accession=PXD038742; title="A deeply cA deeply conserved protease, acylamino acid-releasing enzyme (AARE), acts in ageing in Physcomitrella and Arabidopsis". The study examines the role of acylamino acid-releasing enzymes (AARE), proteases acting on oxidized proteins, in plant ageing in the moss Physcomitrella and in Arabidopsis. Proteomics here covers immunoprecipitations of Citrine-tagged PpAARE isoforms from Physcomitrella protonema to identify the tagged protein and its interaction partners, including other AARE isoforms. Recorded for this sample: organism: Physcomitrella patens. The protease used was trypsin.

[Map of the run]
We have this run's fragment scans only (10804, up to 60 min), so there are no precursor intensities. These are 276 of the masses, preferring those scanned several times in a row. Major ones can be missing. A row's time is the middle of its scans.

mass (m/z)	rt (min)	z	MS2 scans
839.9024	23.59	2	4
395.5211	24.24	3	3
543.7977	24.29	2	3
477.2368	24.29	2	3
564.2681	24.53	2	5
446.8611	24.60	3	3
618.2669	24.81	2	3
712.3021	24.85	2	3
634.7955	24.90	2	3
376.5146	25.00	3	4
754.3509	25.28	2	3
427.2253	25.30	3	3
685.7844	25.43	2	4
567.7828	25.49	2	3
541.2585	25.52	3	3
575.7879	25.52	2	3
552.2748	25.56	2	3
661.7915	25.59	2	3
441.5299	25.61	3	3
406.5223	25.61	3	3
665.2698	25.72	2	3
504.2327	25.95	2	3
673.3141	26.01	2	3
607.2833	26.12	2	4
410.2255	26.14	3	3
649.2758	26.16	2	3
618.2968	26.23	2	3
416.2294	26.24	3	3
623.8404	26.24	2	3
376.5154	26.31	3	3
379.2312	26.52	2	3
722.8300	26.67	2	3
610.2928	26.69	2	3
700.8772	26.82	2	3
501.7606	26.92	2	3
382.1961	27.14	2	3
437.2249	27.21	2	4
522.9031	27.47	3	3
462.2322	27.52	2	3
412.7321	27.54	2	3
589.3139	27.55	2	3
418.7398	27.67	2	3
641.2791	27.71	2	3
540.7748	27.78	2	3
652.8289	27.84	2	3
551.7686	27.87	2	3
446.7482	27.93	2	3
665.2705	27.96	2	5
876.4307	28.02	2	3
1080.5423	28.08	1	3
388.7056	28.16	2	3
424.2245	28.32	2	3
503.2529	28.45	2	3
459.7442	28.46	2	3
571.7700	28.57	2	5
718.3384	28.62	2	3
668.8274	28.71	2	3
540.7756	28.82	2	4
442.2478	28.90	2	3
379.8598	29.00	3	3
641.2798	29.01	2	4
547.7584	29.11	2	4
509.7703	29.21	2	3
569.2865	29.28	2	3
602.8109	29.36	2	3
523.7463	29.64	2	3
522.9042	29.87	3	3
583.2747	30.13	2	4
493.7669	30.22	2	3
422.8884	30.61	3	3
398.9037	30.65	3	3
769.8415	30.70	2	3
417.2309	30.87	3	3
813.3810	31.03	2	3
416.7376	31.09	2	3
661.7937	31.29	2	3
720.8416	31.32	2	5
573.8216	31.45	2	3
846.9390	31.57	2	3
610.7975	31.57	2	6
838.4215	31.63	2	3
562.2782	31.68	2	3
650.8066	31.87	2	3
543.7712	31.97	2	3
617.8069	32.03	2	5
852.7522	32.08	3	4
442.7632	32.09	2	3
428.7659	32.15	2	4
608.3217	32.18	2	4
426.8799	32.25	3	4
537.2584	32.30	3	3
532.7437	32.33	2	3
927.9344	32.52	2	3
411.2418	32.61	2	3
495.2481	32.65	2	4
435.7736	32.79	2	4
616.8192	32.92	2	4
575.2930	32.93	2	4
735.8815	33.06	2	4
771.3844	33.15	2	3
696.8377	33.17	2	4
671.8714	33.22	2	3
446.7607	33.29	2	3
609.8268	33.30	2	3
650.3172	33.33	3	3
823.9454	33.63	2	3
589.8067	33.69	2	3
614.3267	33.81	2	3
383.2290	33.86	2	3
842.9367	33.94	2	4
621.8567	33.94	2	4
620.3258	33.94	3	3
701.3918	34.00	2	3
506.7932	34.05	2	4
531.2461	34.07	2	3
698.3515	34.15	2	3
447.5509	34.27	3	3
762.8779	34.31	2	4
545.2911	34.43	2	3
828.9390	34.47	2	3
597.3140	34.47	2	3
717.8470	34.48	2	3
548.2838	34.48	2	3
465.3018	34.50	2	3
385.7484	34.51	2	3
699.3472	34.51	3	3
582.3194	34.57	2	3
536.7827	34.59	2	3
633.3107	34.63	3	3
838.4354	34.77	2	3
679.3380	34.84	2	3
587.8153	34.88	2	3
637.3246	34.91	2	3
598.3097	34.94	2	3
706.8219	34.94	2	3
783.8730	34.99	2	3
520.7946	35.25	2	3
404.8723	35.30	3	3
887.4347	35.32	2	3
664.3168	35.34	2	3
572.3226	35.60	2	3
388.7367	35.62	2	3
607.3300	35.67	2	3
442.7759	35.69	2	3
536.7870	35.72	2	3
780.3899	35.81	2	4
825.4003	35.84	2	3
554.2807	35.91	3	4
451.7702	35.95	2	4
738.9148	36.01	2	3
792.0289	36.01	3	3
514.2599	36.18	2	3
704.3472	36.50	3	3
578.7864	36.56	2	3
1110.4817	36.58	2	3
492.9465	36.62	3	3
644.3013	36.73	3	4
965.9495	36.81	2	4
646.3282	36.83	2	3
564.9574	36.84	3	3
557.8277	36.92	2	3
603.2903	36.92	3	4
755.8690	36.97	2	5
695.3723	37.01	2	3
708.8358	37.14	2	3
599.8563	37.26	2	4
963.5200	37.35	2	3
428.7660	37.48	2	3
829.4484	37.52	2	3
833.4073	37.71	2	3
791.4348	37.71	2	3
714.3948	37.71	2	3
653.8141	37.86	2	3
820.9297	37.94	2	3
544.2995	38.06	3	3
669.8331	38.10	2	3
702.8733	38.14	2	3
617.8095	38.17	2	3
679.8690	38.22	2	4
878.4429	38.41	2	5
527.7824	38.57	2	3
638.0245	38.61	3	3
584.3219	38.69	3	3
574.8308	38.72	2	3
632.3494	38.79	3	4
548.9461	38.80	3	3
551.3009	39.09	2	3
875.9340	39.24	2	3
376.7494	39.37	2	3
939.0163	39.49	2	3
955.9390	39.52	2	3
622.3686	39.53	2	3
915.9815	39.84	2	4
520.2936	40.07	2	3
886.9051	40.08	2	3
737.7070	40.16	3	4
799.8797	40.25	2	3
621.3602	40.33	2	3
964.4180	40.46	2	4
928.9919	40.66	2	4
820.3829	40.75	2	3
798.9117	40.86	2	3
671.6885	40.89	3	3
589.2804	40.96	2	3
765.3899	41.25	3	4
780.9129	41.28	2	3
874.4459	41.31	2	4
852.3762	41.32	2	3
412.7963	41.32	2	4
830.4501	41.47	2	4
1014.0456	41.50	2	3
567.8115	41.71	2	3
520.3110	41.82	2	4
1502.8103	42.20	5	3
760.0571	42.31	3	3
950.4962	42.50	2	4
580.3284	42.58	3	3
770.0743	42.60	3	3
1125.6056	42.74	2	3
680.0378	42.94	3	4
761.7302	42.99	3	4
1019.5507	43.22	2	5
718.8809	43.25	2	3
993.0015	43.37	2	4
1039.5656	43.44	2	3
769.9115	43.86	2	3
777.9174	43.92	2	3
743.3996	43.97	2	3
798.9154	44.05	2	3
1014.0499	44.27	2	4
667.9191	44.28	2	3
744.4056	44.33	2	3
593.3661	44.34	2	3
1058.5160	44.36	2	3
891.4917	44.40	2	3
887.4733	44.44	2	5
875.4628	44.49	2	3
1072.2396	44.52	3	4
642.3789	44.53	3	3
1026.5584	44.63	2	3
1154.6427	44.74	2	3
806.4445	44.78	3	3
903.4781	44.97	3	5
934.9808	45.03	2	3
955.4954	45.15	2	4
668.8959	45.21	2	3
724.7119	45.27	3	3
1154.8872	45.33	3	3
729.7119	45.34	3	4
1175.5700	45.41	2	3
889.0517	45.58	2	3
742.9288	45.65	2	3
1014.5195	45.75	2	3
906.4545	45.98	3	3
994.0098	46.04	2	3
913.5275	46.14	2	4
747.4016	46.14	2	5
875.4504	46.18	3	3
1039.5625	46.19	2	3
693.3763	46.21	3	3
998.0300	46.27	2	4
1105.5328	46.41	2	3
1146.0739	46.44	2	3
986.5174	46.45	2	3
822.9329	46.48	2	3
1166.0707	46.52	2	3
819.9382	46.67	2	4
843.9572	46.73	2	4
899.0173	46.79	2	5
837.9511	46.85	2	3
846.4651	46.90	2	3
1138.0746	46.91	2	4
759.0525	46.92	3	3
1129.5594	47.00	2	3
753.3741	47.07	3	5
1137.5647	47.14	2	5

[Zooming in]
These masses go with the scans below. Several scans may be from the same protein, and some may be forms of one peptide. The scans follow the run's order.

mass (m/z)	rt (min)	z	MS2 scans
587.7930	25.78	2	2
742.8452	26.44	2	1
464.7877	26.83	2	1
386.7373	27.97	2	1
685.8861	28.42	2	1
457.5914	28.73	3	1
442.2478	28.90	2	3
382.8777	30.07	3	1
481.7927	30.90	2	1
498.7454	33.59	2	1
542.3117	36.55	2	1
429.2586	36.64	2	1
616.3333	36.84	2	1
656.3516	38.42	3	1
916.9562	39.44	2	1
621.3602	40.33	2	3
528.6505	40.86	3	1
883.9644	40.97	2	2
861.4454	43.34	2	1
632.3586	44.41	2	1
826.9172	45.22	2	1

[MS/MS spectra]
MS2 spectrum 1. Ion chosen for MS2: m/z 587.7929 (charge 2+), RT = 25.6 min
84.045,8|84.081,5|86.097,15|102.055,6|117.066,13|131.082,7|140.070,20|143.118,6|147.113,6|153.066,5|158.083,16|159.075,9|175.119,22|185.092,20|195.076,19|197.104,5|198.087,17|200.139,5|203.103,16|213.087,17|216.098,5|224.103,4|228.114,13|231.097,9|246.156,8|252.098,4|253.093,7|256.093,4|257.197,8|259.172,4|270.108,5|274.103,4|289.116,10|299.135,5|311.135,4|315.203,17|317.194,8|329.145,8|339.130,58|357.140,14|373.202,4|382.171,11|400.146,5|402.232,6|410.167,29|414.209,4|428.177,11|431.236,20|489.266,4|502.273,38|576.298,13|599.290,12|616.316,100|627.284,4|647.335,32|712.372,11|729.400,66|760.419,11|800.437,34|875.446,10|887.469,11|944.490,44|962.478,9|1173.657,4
Fragment annotation:
mz,ion
175.119,y1 +R
246.156,y2 +A
317.194,y3 +A
431.236,y4 +N
502.273,y5 +A
616.316,y6 +N
729.400,y7 +L
800.437,y8 +A
887.469,y9 +S
944.490,y10 +G
231.097,b2 +ET
414.209,y4-NH3
599.290,y6-NH3
712.372,y7-NH3
213.087,b2-H2O
270.108,b3-H2O
357.140,b4-H2O
428.177,b5-H2O
102.055,a1
203.103,a2
131.082,internal-TG-CO
159.075,internal-TG
198.087,internal-GSA-H2O
216.098,internal-GSA
84.045,imm. E-H2O
86.097,imm. L/I
Putative peptide: ETGSALNANAAR
Confidence: 0.99

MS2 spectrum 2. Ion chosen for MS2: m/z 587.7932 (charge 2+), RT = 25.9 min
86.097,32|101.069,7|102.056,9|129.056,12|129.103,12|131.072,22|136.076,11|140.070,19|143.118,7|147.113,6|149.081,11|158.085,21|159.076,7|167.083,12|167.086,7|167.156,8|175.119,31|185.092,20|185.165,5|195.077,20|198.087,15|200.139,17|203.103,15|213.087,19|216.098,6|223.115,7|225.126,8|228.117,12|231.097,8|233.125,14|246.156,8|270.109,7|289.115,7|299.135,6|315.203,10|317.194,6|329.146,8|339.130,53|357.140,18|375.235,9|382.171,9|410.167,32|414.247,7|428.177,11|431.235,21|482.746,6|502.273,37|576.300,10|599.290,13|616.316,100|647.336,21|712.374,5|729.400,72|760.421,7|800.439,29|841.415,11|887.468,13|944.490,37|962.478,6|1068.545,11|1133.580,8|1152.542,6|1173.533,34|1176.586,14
The same precursor as scan 1 and at about the same time. Recurring here: that scan's y3, y4, y5, y6, y7, y8, y9 and y10.
Fragment annotation:
mz,ion
175.119,y1 +R
246.156,y2 +A
317.194,y3 +A
431.235,y4 +N
502.273,y5 +A
616.316,y6 +N
729.400,y7 +L
800.439,y8 +A
887.468,y9 +S
944.490,y10 +G
231.097,b2 +ET
599.290,y6-NH3
712.374,y7-NH3
213.087,b2-H2O
270.109,b3-H2O
357.140,b4-H2O
428.177,b5-H2O
102.056,a1
203.103,a2
159.076,internal-TG
198.087,internal-GSA-H2O
216.098,internal-GSA
86.097,imm. L/I
Putative peptide: ETGSALNANAAR
Confidence: 0.99

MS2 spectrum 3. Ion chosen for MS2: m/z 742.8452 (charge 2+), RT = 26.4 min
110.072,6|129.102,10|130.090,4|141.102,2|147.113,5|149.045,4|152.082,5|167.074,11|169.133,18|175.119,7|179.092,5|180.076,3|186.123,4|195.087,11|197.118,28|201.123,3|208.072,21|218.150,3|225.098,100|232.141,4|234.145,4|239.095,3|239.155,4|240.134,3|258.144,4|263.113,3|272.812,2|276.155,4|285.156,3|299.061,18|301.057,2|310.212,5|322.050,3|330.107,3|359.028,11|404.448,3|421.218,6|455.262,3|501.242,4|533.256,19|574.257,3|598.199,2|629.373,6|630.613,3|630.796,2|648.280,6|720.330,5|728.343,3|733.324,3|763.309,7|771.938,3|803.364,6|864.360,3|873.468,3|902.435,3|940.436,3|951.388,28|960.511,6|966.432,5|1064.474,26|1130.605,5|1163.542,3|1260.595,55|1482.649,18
Fragment annotation:
mz,ion
147.113,y1 +K
276.155,y2 +E
533.256,y5 +GAE
648.280,y6 +D
763.309,y7 +D
864.360,y8 +T
951.388,y9 +S
1064.474,y10 +I
1163.542,y11 +V
1260.595,y12 +P
630.796,y12^2+
225.098,b2 +SH
421.218,b4 +PV
129.102,y1-H2O
258.144,y2-H2O
201.123,internal-IS
310.212,internal-PVI
110.072,imm. H
Putative peptide: SHPVISTDDGAEEK
Confidence: 0.99

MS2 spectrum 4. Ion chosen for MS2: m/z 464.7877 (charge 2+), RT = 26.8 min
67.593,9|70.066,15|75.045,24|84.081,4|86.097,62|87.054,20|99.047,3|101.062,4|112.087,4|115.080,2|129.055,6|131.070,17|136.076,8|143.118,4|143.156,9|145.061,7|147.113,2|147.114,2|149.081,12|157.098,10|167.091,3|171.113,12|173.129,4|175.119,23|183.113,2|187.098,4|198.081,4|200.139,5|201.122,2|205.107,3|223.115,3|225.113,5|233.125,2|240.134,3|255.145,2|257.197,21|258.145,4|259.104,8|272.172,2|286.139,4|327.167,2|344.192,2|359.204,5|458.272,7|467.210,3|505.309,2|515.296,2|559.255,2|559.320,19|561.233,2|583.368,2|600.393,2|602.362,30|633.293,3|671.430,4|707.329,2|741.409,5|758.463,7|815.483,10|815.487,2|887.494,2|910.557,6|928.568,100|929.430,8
Fragment annotation:
mz,ion
175.119,y1 +R
600.393,y5
671.430,y6 +A
758.463,y7 +S
815.483,y8 +G
171.113,b2 +IG
258.145,b3 +S
583.368,y5-NH3
240.134,b3-H2O
143.118,a2
928.568,parent
86.097,imm. L/I
112.087,imm. R-NH3
Putative peptide: IGSAGVIRR
Confidence: 0.99
Likely co-fragmented peptide: SGNITVSPR (2+, m/z 465.75): b2 145.061, b3 259.104, y2 272.172, y3 359.204, y4 458.272, y5 559.320

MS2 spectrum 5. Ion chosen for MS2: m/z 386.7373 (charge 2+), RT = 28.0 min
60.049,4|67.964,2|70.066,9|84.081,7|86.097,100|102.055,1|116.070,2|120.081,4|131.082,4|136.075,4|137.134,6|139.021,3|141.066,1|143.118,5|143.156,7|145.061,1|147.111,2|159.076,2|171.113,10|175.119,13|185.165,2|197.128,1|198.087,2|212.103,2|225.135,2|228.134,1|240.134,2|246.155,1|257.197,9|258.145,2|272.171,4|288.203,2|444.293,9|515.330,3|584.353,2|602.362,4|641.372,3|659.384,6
Compared with scan 4, this peptide measures about 156.10 Da lighter. Recurring here: that scan's b2, b3 and y1. Moved by the same mass: that scan's y5 to 444.293 (y4 here), y6 to 515.330 (y5 here), y7 to 602.362 (y6 here), y8 to 659.384 (y7 here).
Fragment annotation:
mz,ion
175.119,y1 +R
288.203,y2 +I
444.293,y4 +GV
515.330,y5 +A
602.362,y6 +S
659.384,y7 +G
171.113,b2 +IG
258.145,b3 +S
584.353,y6-H2O
641.372,y7-H2O
240.134,b3-H2O
143.118,a2
131.082,internal-SA-CO
141.066,internal-SA-H2O
145.061,internal-GS
159.076,internal-SA
228.134,internal-AGV
86.097,imm. L/I
Putative peptide: IGSAGVIR
Confidence: 0.99

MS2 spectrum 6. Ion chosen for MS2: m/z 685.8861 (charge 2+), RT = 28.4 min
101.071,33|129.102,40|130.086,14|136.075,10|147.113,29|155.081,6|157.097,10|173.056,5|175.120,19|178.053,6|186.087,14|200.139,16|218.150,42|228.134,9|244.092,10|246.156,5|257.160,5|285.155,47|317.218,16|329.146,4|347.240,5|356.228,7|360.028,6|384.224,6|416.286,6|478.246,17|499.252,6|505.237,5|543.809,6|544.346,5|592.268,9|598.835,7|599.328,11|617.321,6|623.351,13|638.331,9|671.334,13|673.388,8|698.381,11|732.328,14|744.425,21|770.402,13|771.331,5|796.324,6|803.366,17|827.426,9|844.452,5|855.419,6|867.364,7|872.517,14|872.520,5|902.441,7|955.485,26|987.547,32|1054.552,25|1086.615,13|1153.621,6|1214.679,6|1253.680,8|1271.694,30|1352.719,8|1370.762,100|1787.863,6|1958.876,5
Fragment annotation:
mz,ion
147.113,y1 +K
218.150,y2 +A
317.218,y3 +V
416.286,y4 +V
544.346,y5 +Q
673.388,y6 +E
744.425,y7 +A
872.520,y8 +K
987.547,y9 +D
1086.615,y10 +V
543.809,y10^2+
1214.679,y11 +Q
1271.694,y12 +G
157.097,b2 +VG
285.155,b3 +Q
384.224,b4 +V
499.252,b5 +D
698.381,b7 +KA
827.426,b8 +E
955.485,b9 +Q
478.246,b9^2+
1054.552,b10 +V
1153.621,b11 +V
130.086,y1-NH3
200.139,y2-H2O
598.835,y11-H2O^2+
599.328,y11-NH3^2+
1253.680,y12-H2O
129.102,a2
257.160,a3
356.228,a4
1370.762,parent
186.087,internal-GQ
228.134,internal-QV
329.146,internal-AEQ
101.071,imm. Q
Putative peptide: VGQVDKAEQVVAK
Confidence: 0.99

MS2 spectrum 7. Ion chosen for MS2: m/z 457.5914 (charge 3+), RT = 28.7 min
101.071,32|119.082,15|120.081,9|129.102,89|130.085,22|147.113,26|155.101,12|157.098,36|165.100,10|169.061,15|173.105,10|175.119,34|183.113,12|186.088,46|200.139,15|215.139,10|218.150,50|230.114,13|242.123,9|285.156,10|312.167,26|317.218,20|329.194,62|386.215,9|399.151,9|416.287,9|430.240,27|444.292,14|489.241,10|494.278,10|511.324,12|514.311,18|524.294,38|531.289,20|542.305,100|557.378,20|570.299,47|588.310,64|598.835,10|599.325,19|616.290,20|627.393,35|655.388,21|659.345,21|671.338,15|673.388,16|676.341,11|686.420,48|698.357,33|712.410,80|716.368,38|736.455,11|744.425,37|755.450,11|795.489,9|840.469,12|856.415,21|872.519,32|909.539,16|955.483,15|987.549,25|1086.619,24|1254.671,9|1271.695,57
Same neutral mass as scan 6, in a different charge state and at about the same time. The peaks in common include that scan's y3, y4, y6, y7, y8, y9, y10 and y12.
Fragment annotation:
mz,ion
147.113,y1 +K
218.150,y2 +A
317.218,y3 +V
416.287,y4 +V
673.388,y6 +EQ
744.425,y7 +A
872.519,y8 +K
987.549,y9 +D
494.278,y9^2+
1086.619,y10 +V
1271.695,y12 +GQ
157.098,b2 +VG
285.156,b3 +Q
955.483,b9
130.085,y1-NH3
200.139,y2-H2O
598.835,y11-H2O^2+
599.325,y11-NH3^2+
1254.671,y12-NH3
129.102,a2
101.071,imm. Q
Putative peptide: VGQVDKAEQVVAK
Confidence: 0.99

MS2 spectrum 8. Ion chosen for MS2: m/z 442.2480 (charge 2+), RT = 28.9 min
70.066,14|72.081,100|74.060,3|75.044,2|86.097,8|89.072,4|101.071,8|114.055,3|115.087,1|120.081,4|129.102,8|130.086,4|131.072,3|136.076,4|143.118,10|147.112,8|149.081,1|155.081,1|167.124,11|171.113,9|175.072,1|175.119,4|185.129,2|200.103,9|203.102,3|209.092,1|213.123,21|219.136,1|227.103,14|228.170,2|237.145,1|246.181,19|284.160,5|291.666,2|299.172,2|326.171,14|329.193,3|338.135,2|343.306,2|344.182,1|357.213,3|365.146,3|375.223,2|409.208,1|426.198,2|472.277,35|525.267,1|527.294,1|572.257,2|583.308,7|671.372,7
Fragment annotation:
mz,ion
147.112,y1 +K
246.181,y2 +V
375.223,y3 +E
472.277,y4 +P
671.372,y6 +AQ
114.055,b1 +[Acetyl]-A
213.123,b2 +V
284.160,b3 +A
129.102,y1-H2O
130.086,y1-NH3
228.170,y2-H2O
357.213,y3-H2O
583.308,y5-NH3
291.666,y5-H2O^2+
185.129,a2
143.118,internal-VA-CO
171.113,internal-VA
200.103,internal-AQ
209.092,internal-PE-H2O
227.103,internal-PE
299.172,internal-VAQ
326.171,internal-PEV
426.198,internal-AQPE
70.066,imm. P
72.081,imm. V
101.071,imm. Q
Putative peptide: [Acetyl]-AVAQPEVK
Confidence: 0.99

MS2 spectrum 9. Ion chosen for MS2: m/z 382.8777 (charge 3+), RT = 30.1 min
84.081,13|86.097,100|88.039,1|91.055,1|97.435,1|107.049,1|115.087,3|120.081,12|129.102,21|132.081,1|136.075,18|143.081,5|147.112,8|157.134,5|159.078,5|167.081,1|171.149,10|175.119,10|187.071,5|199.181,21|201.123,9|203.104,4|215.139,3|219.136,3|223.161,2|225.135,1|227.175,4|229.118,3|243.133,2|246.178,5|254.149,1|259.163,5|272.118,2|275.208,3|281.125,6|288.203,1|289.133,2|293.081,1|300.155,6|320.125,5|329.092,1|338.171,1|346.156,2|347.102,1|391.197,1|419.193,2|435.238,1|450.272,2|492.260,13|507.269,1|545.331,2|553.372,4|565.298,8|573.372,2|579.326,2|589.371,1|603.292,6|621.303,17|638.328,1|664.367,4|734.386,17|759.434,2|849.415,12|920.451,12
Fragment annotation:
mz,ion
147.112,y1 +K
275.208,y2 +K
435.238,y3 +C[Carbamidomethyl]
492.260,y4 +G
621.303,y5 +E
734.386,y6 +I
849.415,y7 +D
920.451,y8 +A
227.175,b2 +LI
129.102,y1-H2O
603.292,y5-H2O
199.181,a2
159.078,internal-AD-CO
187.071,internal-AD
201.123,internal-DI-CO
215.139,internal-IE-CO
229.118,internal-DI
243.133,internal-IE
289.133,internal-C[Carbamidomethyl]K
300.155,internal-IAD
329.092,internal-EGC[Carbamidomethyl]-H2O
346.156,internal-GC[Carbamidomethyl]K
347.102,internal-EGC[Carbamidomethyl]
84.081,imm. K-NH3
86.097,imm. L/I
88.039,imm. D
Putative peptide: LIADIEGC[Carbamidomethyl]KK
Confidence: 0.99

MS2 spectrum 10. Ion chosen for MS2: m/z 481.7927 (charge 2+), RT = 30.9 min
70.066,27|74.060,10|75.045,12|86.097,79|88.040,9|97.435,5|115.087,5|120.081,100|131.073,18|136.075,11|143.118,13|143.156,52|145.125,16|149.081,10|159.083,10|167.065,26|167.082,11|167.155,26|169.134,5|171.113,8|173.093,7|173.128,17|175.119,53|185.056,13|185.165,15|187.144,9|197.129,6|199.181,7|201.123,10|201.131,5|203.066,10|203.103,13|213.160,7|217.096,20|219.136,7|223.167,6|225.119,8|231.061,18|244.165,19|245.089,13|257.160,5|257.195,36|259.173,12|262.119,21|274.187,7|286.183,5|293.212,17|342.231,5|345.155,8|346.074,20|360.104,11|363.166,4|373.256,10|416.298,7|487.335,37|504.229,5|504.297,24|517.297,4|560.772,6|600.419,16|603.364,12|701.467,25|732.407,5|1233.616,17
Fragment annotation:
mz,ion
175.119,y1 +R
416.298,y3 +IK
487.335,y4 +A
600.419,y5 +L
701.467,y6 +T
262.119,b2 +FN
363.166,b3 +T
342.231,y6-H2O^2+
245.089,b2-NH3
345.155,b3-H2O
74.060,imm. T
86.097,imm. L/I
120.081,imm. F
Putative peptide: FNTLAIKR
Confidence: 0.99

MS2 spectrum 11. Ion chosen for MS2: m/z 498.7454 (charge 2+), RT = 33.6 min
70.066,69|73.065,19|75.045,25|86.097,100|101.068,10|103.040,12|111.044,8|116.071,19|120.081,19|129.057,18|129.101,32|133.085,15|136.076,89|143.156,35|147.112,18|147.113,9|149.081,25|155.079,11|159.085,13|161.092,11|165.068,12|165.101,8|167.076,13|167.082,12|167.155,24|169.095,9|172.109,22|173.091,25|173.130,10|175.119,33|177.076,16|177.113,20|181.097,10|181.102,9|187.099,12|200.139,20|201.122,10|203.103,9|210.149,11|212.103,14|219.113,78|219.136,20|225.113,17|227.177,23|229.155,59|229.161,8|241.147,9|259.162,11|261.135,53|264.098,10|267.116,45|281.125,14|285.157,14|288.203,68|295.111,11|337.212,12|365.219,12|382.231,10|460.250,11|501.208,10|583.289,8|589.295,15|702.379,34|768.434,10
Fragment annotation:
mz,ion
175.119,y1 +R
288.203,y2 +L
460.250,y4 +GD
589.295,y5 +E
702.379,y6 +I
295.111,b2 +YM
267.116,a2
86.097,imm. L/I
136.076,imm. Y
Putative peptide: YMIEGDLR
Confidence: 0.99

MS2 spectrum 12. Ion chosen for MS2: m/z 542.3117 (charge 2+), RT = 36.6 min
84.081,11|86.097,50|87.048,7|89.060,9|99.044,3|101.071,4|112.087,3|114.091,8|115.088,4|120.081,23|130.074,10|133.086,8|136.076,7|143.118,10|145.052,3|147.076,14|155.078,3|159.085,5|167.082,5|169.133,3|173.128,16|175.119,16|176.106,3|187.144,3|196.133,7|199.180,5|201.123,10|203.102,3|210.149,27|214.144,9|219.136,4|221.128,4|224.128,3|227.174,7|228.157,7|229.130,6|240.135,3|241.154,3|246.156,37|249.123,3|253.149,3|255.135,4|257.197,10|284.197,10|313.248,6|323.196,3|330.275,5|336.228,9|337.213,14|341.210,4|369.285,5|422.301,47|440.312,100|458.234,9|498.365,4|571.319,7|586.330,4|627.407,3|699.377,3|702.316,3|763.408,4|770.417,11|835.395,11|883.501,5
Fragment annotation:
mz,ion
175.119,y1 +R
458.234,y4 +GPE
571.319,y5 +L
699.377,y6 +Q
770.417,y7 +A
883.501,y8 +I
201.123,b2 +SL
173.128,a2
86.097,imm. L/I
101.071,imm. Q
112.087,imm. R-NH3
Putative peptide: SLIAQLGPER
Confidence: 0.99

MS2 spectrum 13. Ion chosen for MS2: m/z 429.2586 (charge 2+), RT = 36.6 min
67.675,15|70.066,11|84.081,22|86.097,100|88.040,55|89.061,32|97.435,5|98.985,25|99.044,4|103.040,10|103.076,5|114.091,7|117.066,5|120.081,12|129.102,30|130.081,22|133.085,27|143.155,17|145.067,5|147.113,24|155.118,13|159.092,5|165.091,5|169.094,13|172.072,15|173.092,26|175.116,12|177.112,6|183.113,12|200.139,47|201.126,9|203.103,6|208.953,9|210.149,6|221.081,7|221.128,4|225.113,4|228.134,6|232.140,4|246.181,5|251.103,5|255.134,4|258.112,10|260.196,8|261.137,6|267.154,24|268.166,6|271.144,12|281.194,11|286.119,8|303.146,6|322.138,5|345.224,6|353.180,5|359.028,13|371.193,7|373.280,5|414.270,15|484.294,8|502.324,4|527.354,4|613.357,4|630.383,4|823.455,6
Fragment annotation:
mz,ion
147.113,y1 +K
260.196,y2 +L
373.280,y3 +L
502.324,y4 +E
630.383,y5 +Q
228.134,b2 +NL
129.102,y1-H2O
613.357,y5-NH3
200.139,a2
353.180,internal-LQE-H2O
371.193,internal-LQE
84.081,imm. K-NH3
86.097,imm. L/I
Putative peptide: NLQELLK
Confidence: 0.95

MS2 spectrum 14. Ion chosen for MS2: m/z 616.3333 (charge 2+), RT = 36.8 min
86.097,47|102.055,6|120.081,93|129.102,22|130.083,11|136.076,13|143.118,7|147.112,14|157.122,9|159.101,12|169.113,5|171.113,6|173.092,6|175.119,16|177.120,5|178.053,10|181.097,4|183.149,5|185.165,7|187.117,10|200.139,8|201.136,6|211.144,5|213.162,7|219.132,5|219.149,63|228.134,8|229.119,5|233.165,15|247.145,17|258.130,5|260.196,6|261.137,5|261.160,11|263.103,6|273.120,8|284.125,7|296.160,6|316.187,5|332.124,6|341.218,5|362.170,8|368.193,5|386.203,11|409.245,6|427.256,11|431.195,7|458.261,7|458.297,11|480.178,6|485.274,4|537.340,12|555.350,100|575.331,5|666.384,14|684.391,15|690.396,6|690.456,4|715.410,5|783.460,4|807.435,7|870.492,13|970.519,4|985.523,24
Fragment annotation:
mz,ion
147.112,y1 +K
260.196,y2 +L
458.297,y4 +PT
555.350,y5 +P
684.391,y6 +E
783.460,y7 +V
870.492,y8 +S
985.523,y9 +D
247.145,b2 +VF
362.170,b3 +D
129.102,y1-H2O
537.340,y5-H2O
666.384,y6-H2O
431.195,b4-H2O
219.149,a2
229.119,internal-VE
263.103,internal-FD
296.160,internal-PPT
409.245,internal-PPTL
86.097,imm. L/I
102.055,imm. E
120.081,imm. F
Putative peptide: VFDSVEPPTLK
Confidence: 0.99

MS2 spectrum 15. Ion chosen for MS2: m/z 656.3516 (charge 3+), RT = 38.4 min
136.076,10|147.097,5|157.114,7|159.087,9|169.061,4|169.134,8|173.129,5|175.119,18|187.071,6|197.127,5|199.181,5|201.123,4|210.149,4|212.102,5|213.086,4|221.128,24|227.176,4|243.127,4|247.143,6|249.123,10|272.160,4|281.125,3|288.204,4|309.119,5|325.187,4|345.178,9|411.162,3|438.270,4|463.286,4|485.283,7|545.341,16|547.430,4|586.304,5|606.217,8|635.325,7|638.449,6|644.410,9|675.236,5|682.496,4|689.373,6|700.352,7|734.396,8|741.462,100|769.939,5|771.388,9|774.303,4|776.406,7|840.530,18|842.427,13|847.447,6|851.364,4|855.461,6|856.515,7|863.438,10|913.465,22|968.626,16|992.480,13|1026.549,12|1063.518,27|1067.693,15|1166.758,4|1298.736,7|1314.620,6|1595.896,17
Fragment annotation:
mz,ion
175.119,y1 +R
288.204,y2 +I
545.341,y5 +GTV
644.410,y6 +V
741.462,y7 +P
840.530,y8 +V
968.626,y9 +K
1067.693,y10 +V
1166.758,y11 +V
769.939,y14^2+ +PDC[Carbamidomethyl]
1595.896,y15 +G
187.071,b2 +EG
169.061,b2-H2O
411.162,b5-H2O
Putative peptide: EGANGPDC[Carbamidomethyl]VVKVPVGTVIR
Confidence: 0.99
Likely co-fragmented peptide: TFAEEVNQAFR (2+, m/z 656.32): b2 249.123, y5 635.325, y6 734.396, y7 863.438, y8 992.480, y9 1063.518

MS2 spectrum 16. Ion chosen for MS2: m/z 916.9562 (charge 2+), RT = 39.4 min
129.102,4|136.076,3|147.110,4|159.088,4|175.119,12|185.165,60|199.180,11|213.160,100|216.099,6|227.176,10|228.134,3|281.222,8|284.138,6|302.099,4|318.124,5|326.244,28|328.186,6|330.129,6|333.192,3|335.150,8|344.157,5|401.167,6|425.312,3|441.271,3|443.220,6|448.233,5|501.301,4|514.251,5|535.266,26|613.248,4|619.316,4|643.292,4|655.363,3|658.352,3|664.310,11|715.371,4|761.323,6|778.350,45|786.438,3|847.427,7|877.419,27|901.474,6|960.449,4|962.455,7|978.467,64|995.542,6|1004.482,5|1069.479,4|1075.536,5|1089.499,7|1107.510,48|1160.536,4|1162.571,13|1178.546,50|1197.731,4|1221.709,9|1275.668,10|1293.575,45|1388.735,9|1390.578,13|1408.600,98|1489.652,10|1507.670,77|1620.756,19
Fragment annotation:
mz,ion
175.119,y1 +R
335.150,y2 +C[Carbamidomethyl]
448.233,y3 +L
535.266,y4 +S
664.310,y5 +E
778.350,y6 +N
877.419,y7 +V
978.467,y8 +T
1107.510,y9 +E
1178.546,y10 +A
1293.575,y11 +D
1408.600,y12 +D
1507.670,y13 +V
1620.756,y14 +I
213.160,b2 +VL
326.244,b3 +I
425.312,b4 +V
655.363,b6 +DD
318.124,y2-NH3
761.323,y6-NH3
960.449,y8-H2O
1089.499,y9-H2O
1160.536,y10-H2O
1390.578,y12-H2O
1489.652,y13-H2O
185.165,a2
199.180,internal-LI-CO
227.176,internal-LI
302.099,internal-DDA
328.186,internal-IVD
330.129,internal-VDD
401.167,internal-VDDA
441.271,internal-LIVD
Putative peptide: VLIVDDAETVNESLC[Carbamidomethyl]R
Confidence: 0.99
Likely co-fragmented peptide: SQQVILSIDVESGNVSR (2+, m/z 915.98): b2 216.099, b3 344.157, y6 619.316, y8 847.427, y9 962.455, y10 1075.536, y11 1162.571, y13 1388.735

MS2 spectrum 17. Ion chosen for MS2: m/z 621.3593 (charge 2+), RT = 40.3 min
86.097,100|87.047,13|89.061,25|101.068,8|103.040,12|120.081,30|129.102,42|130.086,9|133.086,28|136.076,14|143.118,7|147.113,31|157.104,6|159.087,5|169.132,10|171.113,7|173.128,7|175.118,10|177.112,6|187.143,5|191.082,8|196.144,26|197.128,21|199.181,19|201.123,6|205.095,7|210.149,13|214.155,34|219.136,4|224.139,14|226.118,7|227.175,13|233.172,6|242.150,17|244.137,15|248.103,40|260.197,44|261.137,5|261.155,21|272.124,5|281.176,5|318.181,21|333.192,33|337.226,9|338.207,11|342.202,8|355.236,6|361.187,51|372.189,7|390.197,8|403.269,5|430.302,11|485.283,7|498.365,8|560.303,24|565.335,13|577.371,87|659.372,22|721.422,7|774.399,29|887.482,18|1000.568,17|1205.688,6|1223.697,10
Fragment annotation:
mz,ion
147.113,y1 +K
261.155,y2 +N
390.197,y3 +E
560.303,y5 +GL
659.372,y6 +V
774.399,y7 +D
887.482,y8 +L
1000.568,y9 +L
242.150,b2 +QI
355.236,b3 +L
129.102,y1-H2O
130.086,y1-NH3
372.189,y3-H2O
224.139,b2-H2O
337.226,b3-H2O
338.207,b3-NH3
565.335,b5-H2O
721.422,b7-H2O
214.155,a2
272.124,internal-DVG
342.202,internal-LLD
86.097,imm. L/I
Putative peptide: QILLDVGLENK
Confidence: 0.99

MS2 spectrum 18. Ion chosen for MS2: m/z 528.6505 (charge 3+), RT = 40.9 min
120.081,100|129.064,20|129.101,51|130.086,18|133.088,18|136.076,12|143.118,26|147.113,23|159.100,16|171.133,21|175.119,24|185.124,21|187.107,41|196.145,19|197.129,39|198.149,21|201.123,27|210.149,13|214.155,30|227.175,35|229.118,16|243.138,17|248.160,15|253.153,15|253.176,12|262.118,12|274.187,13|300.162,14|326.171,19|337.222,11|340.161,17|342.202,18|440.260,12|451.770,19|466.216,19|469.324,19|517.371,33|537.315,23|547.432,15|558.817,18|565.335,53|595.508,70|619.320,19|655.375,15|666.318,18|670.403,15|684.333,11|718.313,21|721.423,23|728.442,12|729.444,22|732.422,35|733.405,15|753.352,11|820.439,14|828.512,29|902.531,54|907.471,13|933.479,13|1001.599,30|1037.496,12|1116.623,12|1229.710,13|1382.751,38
Against scan 17, the neutral mass is about 342.23 Da heavier. The peaks in common include that scan's y1. Moved by the same mass: that scan's y3 to 732.422 (y6 here), y5 to 902.531 (y8 here), y6 to 1001.599 (y9 here), y7 to 1116.623 (y10 here), y8 to 1229.710 (y11 here).
Fragment annotation:
mz,ion
147.113,y1 +K
248.160,y2 +T
732.422,y6
902.531,y8 +GL
451.770,y8^2+
1001.599,y9 +V
1116.623,y10 +D
558.817,y10^2+
1229.710,y11 +L
728.442,y13^2+ +IL
129.101,y1-H2O
130.086,y1-NH3
337.222,b3-H2O
565.335,b5-H2O
721.423,b7-H2O
214.155,a2
342.202,internal-LLD
Putative peptide: QILLDVGLENKITK
Confidence: 0.99

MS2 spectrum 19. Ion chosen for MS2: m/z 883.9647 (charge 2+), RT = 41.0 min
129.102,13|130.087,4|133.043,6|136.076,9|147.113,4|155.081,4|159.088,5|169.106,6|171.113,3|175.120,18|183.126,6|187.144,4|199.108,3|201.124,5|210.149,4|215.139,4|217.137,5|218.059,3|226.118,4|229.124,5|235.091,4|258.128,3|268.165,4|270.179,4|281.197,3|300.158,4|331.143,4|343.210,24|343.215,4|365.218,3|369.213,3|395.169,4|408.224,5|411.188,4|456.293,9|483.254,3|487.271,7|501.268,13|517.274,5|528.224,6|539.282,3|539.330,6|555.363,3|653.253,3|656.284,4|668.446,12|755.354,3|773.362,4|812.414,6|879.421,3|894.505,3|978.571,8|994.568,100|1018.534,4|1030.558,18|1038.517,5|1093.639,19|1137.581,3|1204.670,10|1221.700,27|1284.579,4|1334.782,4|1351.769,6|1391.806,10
Fragment annotation:
mz,ion
175.120,y1 +R
343.210,y3 +PA
456.293,y4 +I
555.363,y5 +V
668.446,y6 +L
994.568,y9 +PND
1093.639,y10 +V
1221.700,y11 +Q
1334.782,y12 +I
1391.806,y13 +G
773.362,b8
1204.670,y11-NH3
528.224,b6-H2O
656.284,b7-H2O
755.354,b8-H2O
171.113,internal-GI
218.059,internal-C[Carbamidomethyl]G
331.143,internal-C[Carbamidomethyl]GI
539.282,internal-PNDLV
133.043,imm. C(cam)
Putative peptide: GSAC[Carbamidomethyl]GIQVPNDLVIPAR
Confidence: 0.99

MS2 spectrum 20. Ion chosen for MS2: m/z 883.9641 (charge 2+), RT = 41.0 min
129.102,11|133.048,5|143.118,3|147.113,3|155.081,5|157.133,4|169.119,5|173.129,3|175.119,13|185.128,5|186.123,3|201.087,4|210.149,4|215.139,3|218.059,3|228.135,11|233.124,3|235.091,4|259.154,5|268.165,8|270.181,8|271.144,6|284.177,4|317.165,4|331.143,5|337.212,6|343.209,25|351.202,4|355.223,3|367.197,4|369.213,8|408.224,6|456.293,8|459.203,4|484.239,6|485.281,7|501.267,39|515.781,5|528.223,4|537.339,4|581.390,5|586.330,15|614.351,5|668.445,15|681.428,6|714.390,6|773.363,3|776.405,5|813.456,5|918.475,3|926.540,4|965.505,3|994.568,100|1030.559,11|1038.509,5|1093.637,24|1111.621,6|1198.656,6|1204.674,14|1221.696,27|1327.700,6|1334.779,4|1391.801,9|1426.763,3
The same precursor as scan 19 and at about the same time. Shared peaks include that scan's y3, y4, y6, y9, y10, y11, y12 and y13.
Fragment annotation:
mz,ion
175.119,y1 +R
343.209,y3 +PA
456.293,y4 +I
668.445,y6 +LV
994.568,y9 +PND
1093.637,y10 +V
1221.696,y11 +Q
1334.779,y12 +I
1391.801,y13 +G
773.363,b8
1204.674,y11-NH3
528.223,b6-H2O
218.059,internal-C[Carbamidomethyl]G
228.135,internal-QV
331.143,internal-C[Carbamidomethyl]GI
459.203,internal-C[Carbamidomethyl]GIQ
Putative peptide: GSAC[Carbamidomethyl]GIQVPNDLVIPAR
Confidence: 0.99

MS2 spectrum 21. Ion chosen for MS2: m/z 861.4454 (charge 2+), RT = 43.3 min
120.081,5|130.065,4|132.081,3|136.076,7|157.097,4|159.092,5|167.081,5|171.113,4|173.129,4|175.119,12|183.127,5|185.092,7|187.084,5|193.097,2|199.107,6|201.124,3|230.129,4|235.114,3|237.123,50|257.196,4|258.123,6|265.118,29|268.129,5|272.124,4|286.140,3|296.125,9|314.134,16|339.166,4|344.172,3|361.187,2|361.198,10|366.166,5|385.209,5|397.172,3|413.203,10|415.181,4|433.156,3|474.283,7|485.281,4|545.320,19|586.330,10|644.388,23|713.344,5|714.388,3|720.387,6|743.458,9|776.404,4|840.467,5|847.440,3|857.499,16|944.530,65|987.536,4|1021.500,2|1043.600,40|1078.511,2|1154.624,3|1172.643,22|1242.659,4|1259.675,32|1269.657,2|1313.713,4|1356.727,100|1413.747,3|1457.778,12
Fragment annotation:
mz,ion
175.119,y1 +R
361.198,y2 +W
474.283,y3 +L
545.320,y4 +A
644.388,y5 +V
743.458,y6 +V
857.499,y7 +N
944.530,y8 +S
1043.600,y9 +V
1172.643,y10 +E
1259.675,y11 +S
1356.727,y12 +P
1457.778,y13 +T
265.118,b2 +TY
366.166,b3 +T
1078.511,b10
344.172,y2-NH3
840.467,y7-NH3
1154.624,y10-H2O
1242.659,y11-NH3
720.387,y13-H2O^2+
237.123,a2
157.097,internal-PS-CO
167.081,internal-PS-H2O
171.113,internal-VA
185.092,internal-PS
199.107,internal-TP
268.129,internal-TPS-H2O
286.140,internal-TPS
296.125,internal-PSE-H2O
314.134,internal-PSE
413.203,internal-PSEV
415.181,internal-TPSE
136.076,imm. Y
159.092,imm. W
Putative peptide: TYTPSEVSNVVALWR
Confidence: 0.99

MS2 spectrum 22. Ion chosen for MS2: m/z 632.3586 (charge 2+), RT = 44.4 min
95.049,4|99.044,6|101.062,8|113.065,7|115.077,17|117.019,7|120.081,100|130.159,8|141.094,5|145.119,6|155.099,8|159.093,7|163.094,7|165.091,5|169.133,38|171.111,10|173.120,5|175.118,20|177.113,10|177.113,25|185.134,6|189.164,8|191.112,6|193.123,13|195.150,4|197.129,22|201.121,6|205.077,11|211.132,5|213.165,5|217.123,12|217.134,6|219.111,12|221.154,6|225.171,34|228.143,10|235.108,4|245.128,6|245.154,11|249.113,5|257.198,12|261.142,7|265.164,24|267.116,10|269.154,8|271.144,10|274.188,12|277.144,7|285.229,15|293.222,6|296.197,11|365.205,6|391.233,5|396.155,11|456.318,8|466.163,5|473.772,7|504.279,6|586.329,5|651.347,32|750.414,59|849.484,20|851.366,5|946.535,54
Fragment annotation:
mz,ion
175.118,y1 +R
274.188,y2 +V
504.279,y4 +TE
651.347,y5 +F
750.414,y6 +V
849.484,y7 +V
946.535,y8 +P
473.772,y8^2+
171.111,b2 +GL
296.197,internal-PVV
120.081,imm. F
Putative peptide: GLFPVVFTEVR
Confidence: 0.99

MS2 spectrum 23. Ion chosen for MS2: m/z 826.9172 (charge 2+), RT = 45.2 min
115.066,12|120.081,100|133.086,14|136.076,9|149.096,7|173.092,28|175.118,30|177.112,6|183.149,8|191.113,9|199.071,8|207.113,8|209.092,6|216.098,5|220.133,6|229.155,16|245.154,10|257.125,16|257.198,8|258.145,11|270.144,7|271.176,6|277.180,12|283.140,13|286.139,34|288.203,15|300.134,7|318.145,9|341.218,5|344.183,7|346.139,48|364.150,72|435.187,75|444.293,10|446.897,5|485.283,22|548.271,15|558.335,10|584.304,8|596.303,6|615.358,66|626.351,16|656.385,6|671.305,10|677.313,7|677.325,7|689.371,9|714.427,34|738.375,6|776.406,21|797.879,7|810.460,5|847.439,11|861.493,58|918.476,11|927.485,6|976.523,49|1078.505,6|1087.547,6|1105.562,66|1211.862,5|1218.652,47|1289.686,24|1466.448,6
Fragment annotation:
mz,ion
175.118,y1 +R
288.203,y2 +L
444.293,y4 +GV
558.335,y5 +N
615.358,y6 +G
714.427,y7 +V
861.493,y8 +F
976.523,y9 +D
1105.562,y10 +E
1218.652,y11 +L
1289.686,y12 +A
364.150,b3 +[Acetyl]-SSF
435.187,b4 +A
548.271,b5 +L
677.313,b6 +E
271.176,y2-NH3
1087.547,y10-H2O
199.071,b2-H2O
346.139,b3-H2O
120.081,imm. F
Putative peptide: [Acetyl]-SSFALEDFVGNGVLR
Confidence: 0.99

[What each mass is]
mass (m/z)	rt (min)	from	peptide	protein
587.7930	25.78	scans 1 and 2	ETGSALNANAAR	Uncharacterized protein (A0A2K1KTD0)
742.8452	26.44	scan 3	SHPVISTDDGAEEK	Coatomer subunit beta' (A0A2K1KZQ0)
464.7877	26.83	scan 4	IGSAGVIRR	Small ribosomal subunit protein uS7 domain-containing protein (A9RHY5)
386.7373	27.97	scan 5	IGSAGVIR	Small ribosomal subunit protein uS7 domain-containing protein (A9RHY5)
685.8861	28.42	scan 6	VGQVDKAEQVVAK	Uncharacterized protein (A0A2K1KTD0)
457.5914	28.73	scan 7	VGQVDKAEQVVAK	Uncharacterized protein (A0A2K1KTD0)
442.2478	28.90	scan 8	[Acetyl]-AVAQPEVK	Small ribosomal subunit protein uS7 domain-containing protein (A9RHY5)
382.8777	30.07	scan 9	LIADIEGC[Carbamidomethyl]KK	Large ribosomal subunit protein uL4m (A9T3B9)
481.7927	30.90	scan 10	FNTLAIKR	Uncharacterized protein (A0A2K1JCW8)
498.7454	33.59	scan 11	YMIEGDLR	Uncharacterized protein (A0A2K1JCW8)
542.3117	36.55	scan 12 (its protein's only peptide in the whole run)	SLIAQLGPER	Uncharacterized protein (A0A2K1JX42) (rests on one peptide)
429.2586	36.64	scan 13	NLQELLK	Peroxiredoxin-like 2A (A0A2K1KFX4)
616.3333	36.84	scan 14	VFDSVEPPTLK	Large ribosomal subunit protein uL4m (A9T3B9)
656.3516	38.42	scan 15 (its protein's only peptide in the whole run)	EGANGPDC[Carbamidomethyl]VVKVPVGTVIR	Obg family GTPase CgtA (A0A2K1KC84) (rests on one peptide)
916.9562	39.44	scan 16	VLIVDDAETVNESLC[Carbamidomethyl]R	Large ribosomal subunit protein uL4m (A9T3B9)
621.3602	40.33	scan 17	QILLDVGLENK	Uncharacterized protein (A0A2K1JCW8)
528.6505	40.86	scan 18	QILLDVGLENKITK	Uncharacterized protein (A0A2K1JCW8)
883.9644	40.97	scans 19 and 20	GSAC[Carbamidomethyl]GIQVPNDLVIPAR	Peroxiredoxin-like 2A (A0A2K1KFX4)
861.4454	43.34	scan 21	TYTPSEVSNVVALWR	Coatomer subunit beta' (A0A2K1KZQ0)
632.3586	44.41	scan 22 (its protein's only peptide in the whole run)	GLFPVVFTEVR	RING-type domain-containing protein (A9TFK2) (rests on one peptide)
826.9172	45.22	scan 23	[Acetyl]-SSFALEDFVGNGVLR	Peroxiredoxin-like 2A (A0A2K1KFX4)

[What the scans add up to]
- Scans 1, 2, 6 and 7: 2 peptides of Uncharacterized protein (LOC112280347, A0A2K1KTD0, Physcomitrium patens). These scans cover residues 99-110 and 127-139 of its 143 residues.
- Scans 3 and 21: 2 peptides of Coatomer subunit beta' (LOC112275632, A0A2K1KZQ0, Physcomitrium patens). These scans cover residues 761-775 and 910-923 of its 926 residues.
- Scans 4, 5 and 8: 3 peptides of Small ribosomal subunit protein uS7 domain-containing protein (LOC112286091, A9RHY5, Physcomitrium patens). These scans cover residues 2-9 and 120-128 of its 196 residues.
- Scans 9, 14 and 16: 3 peptides of Large ribosomal subunit protein uL4m (LOC112290157, A9T3B9, Physcomitrium patens). These scans cover residues 180-190 and 197-222 of its 269 residues.
- Scans 10, 11, 17 and 18: 4 peptides of Uncharacterized protein (LOC112292113, A0A2K1JCW8, Physcomitrium patens). These scans cover residues 88-101, 118-125 and 127-134 of its 180 residues.
- Scans 13, 19, 20 and 23: 3 peptides of Peroxiredoxin-like 2A (LOC112284087, A0A2K1KFX4, Physcomitrium patens). These scans cover residues 2-16, 78-84 and 108-124 of its 418 residues.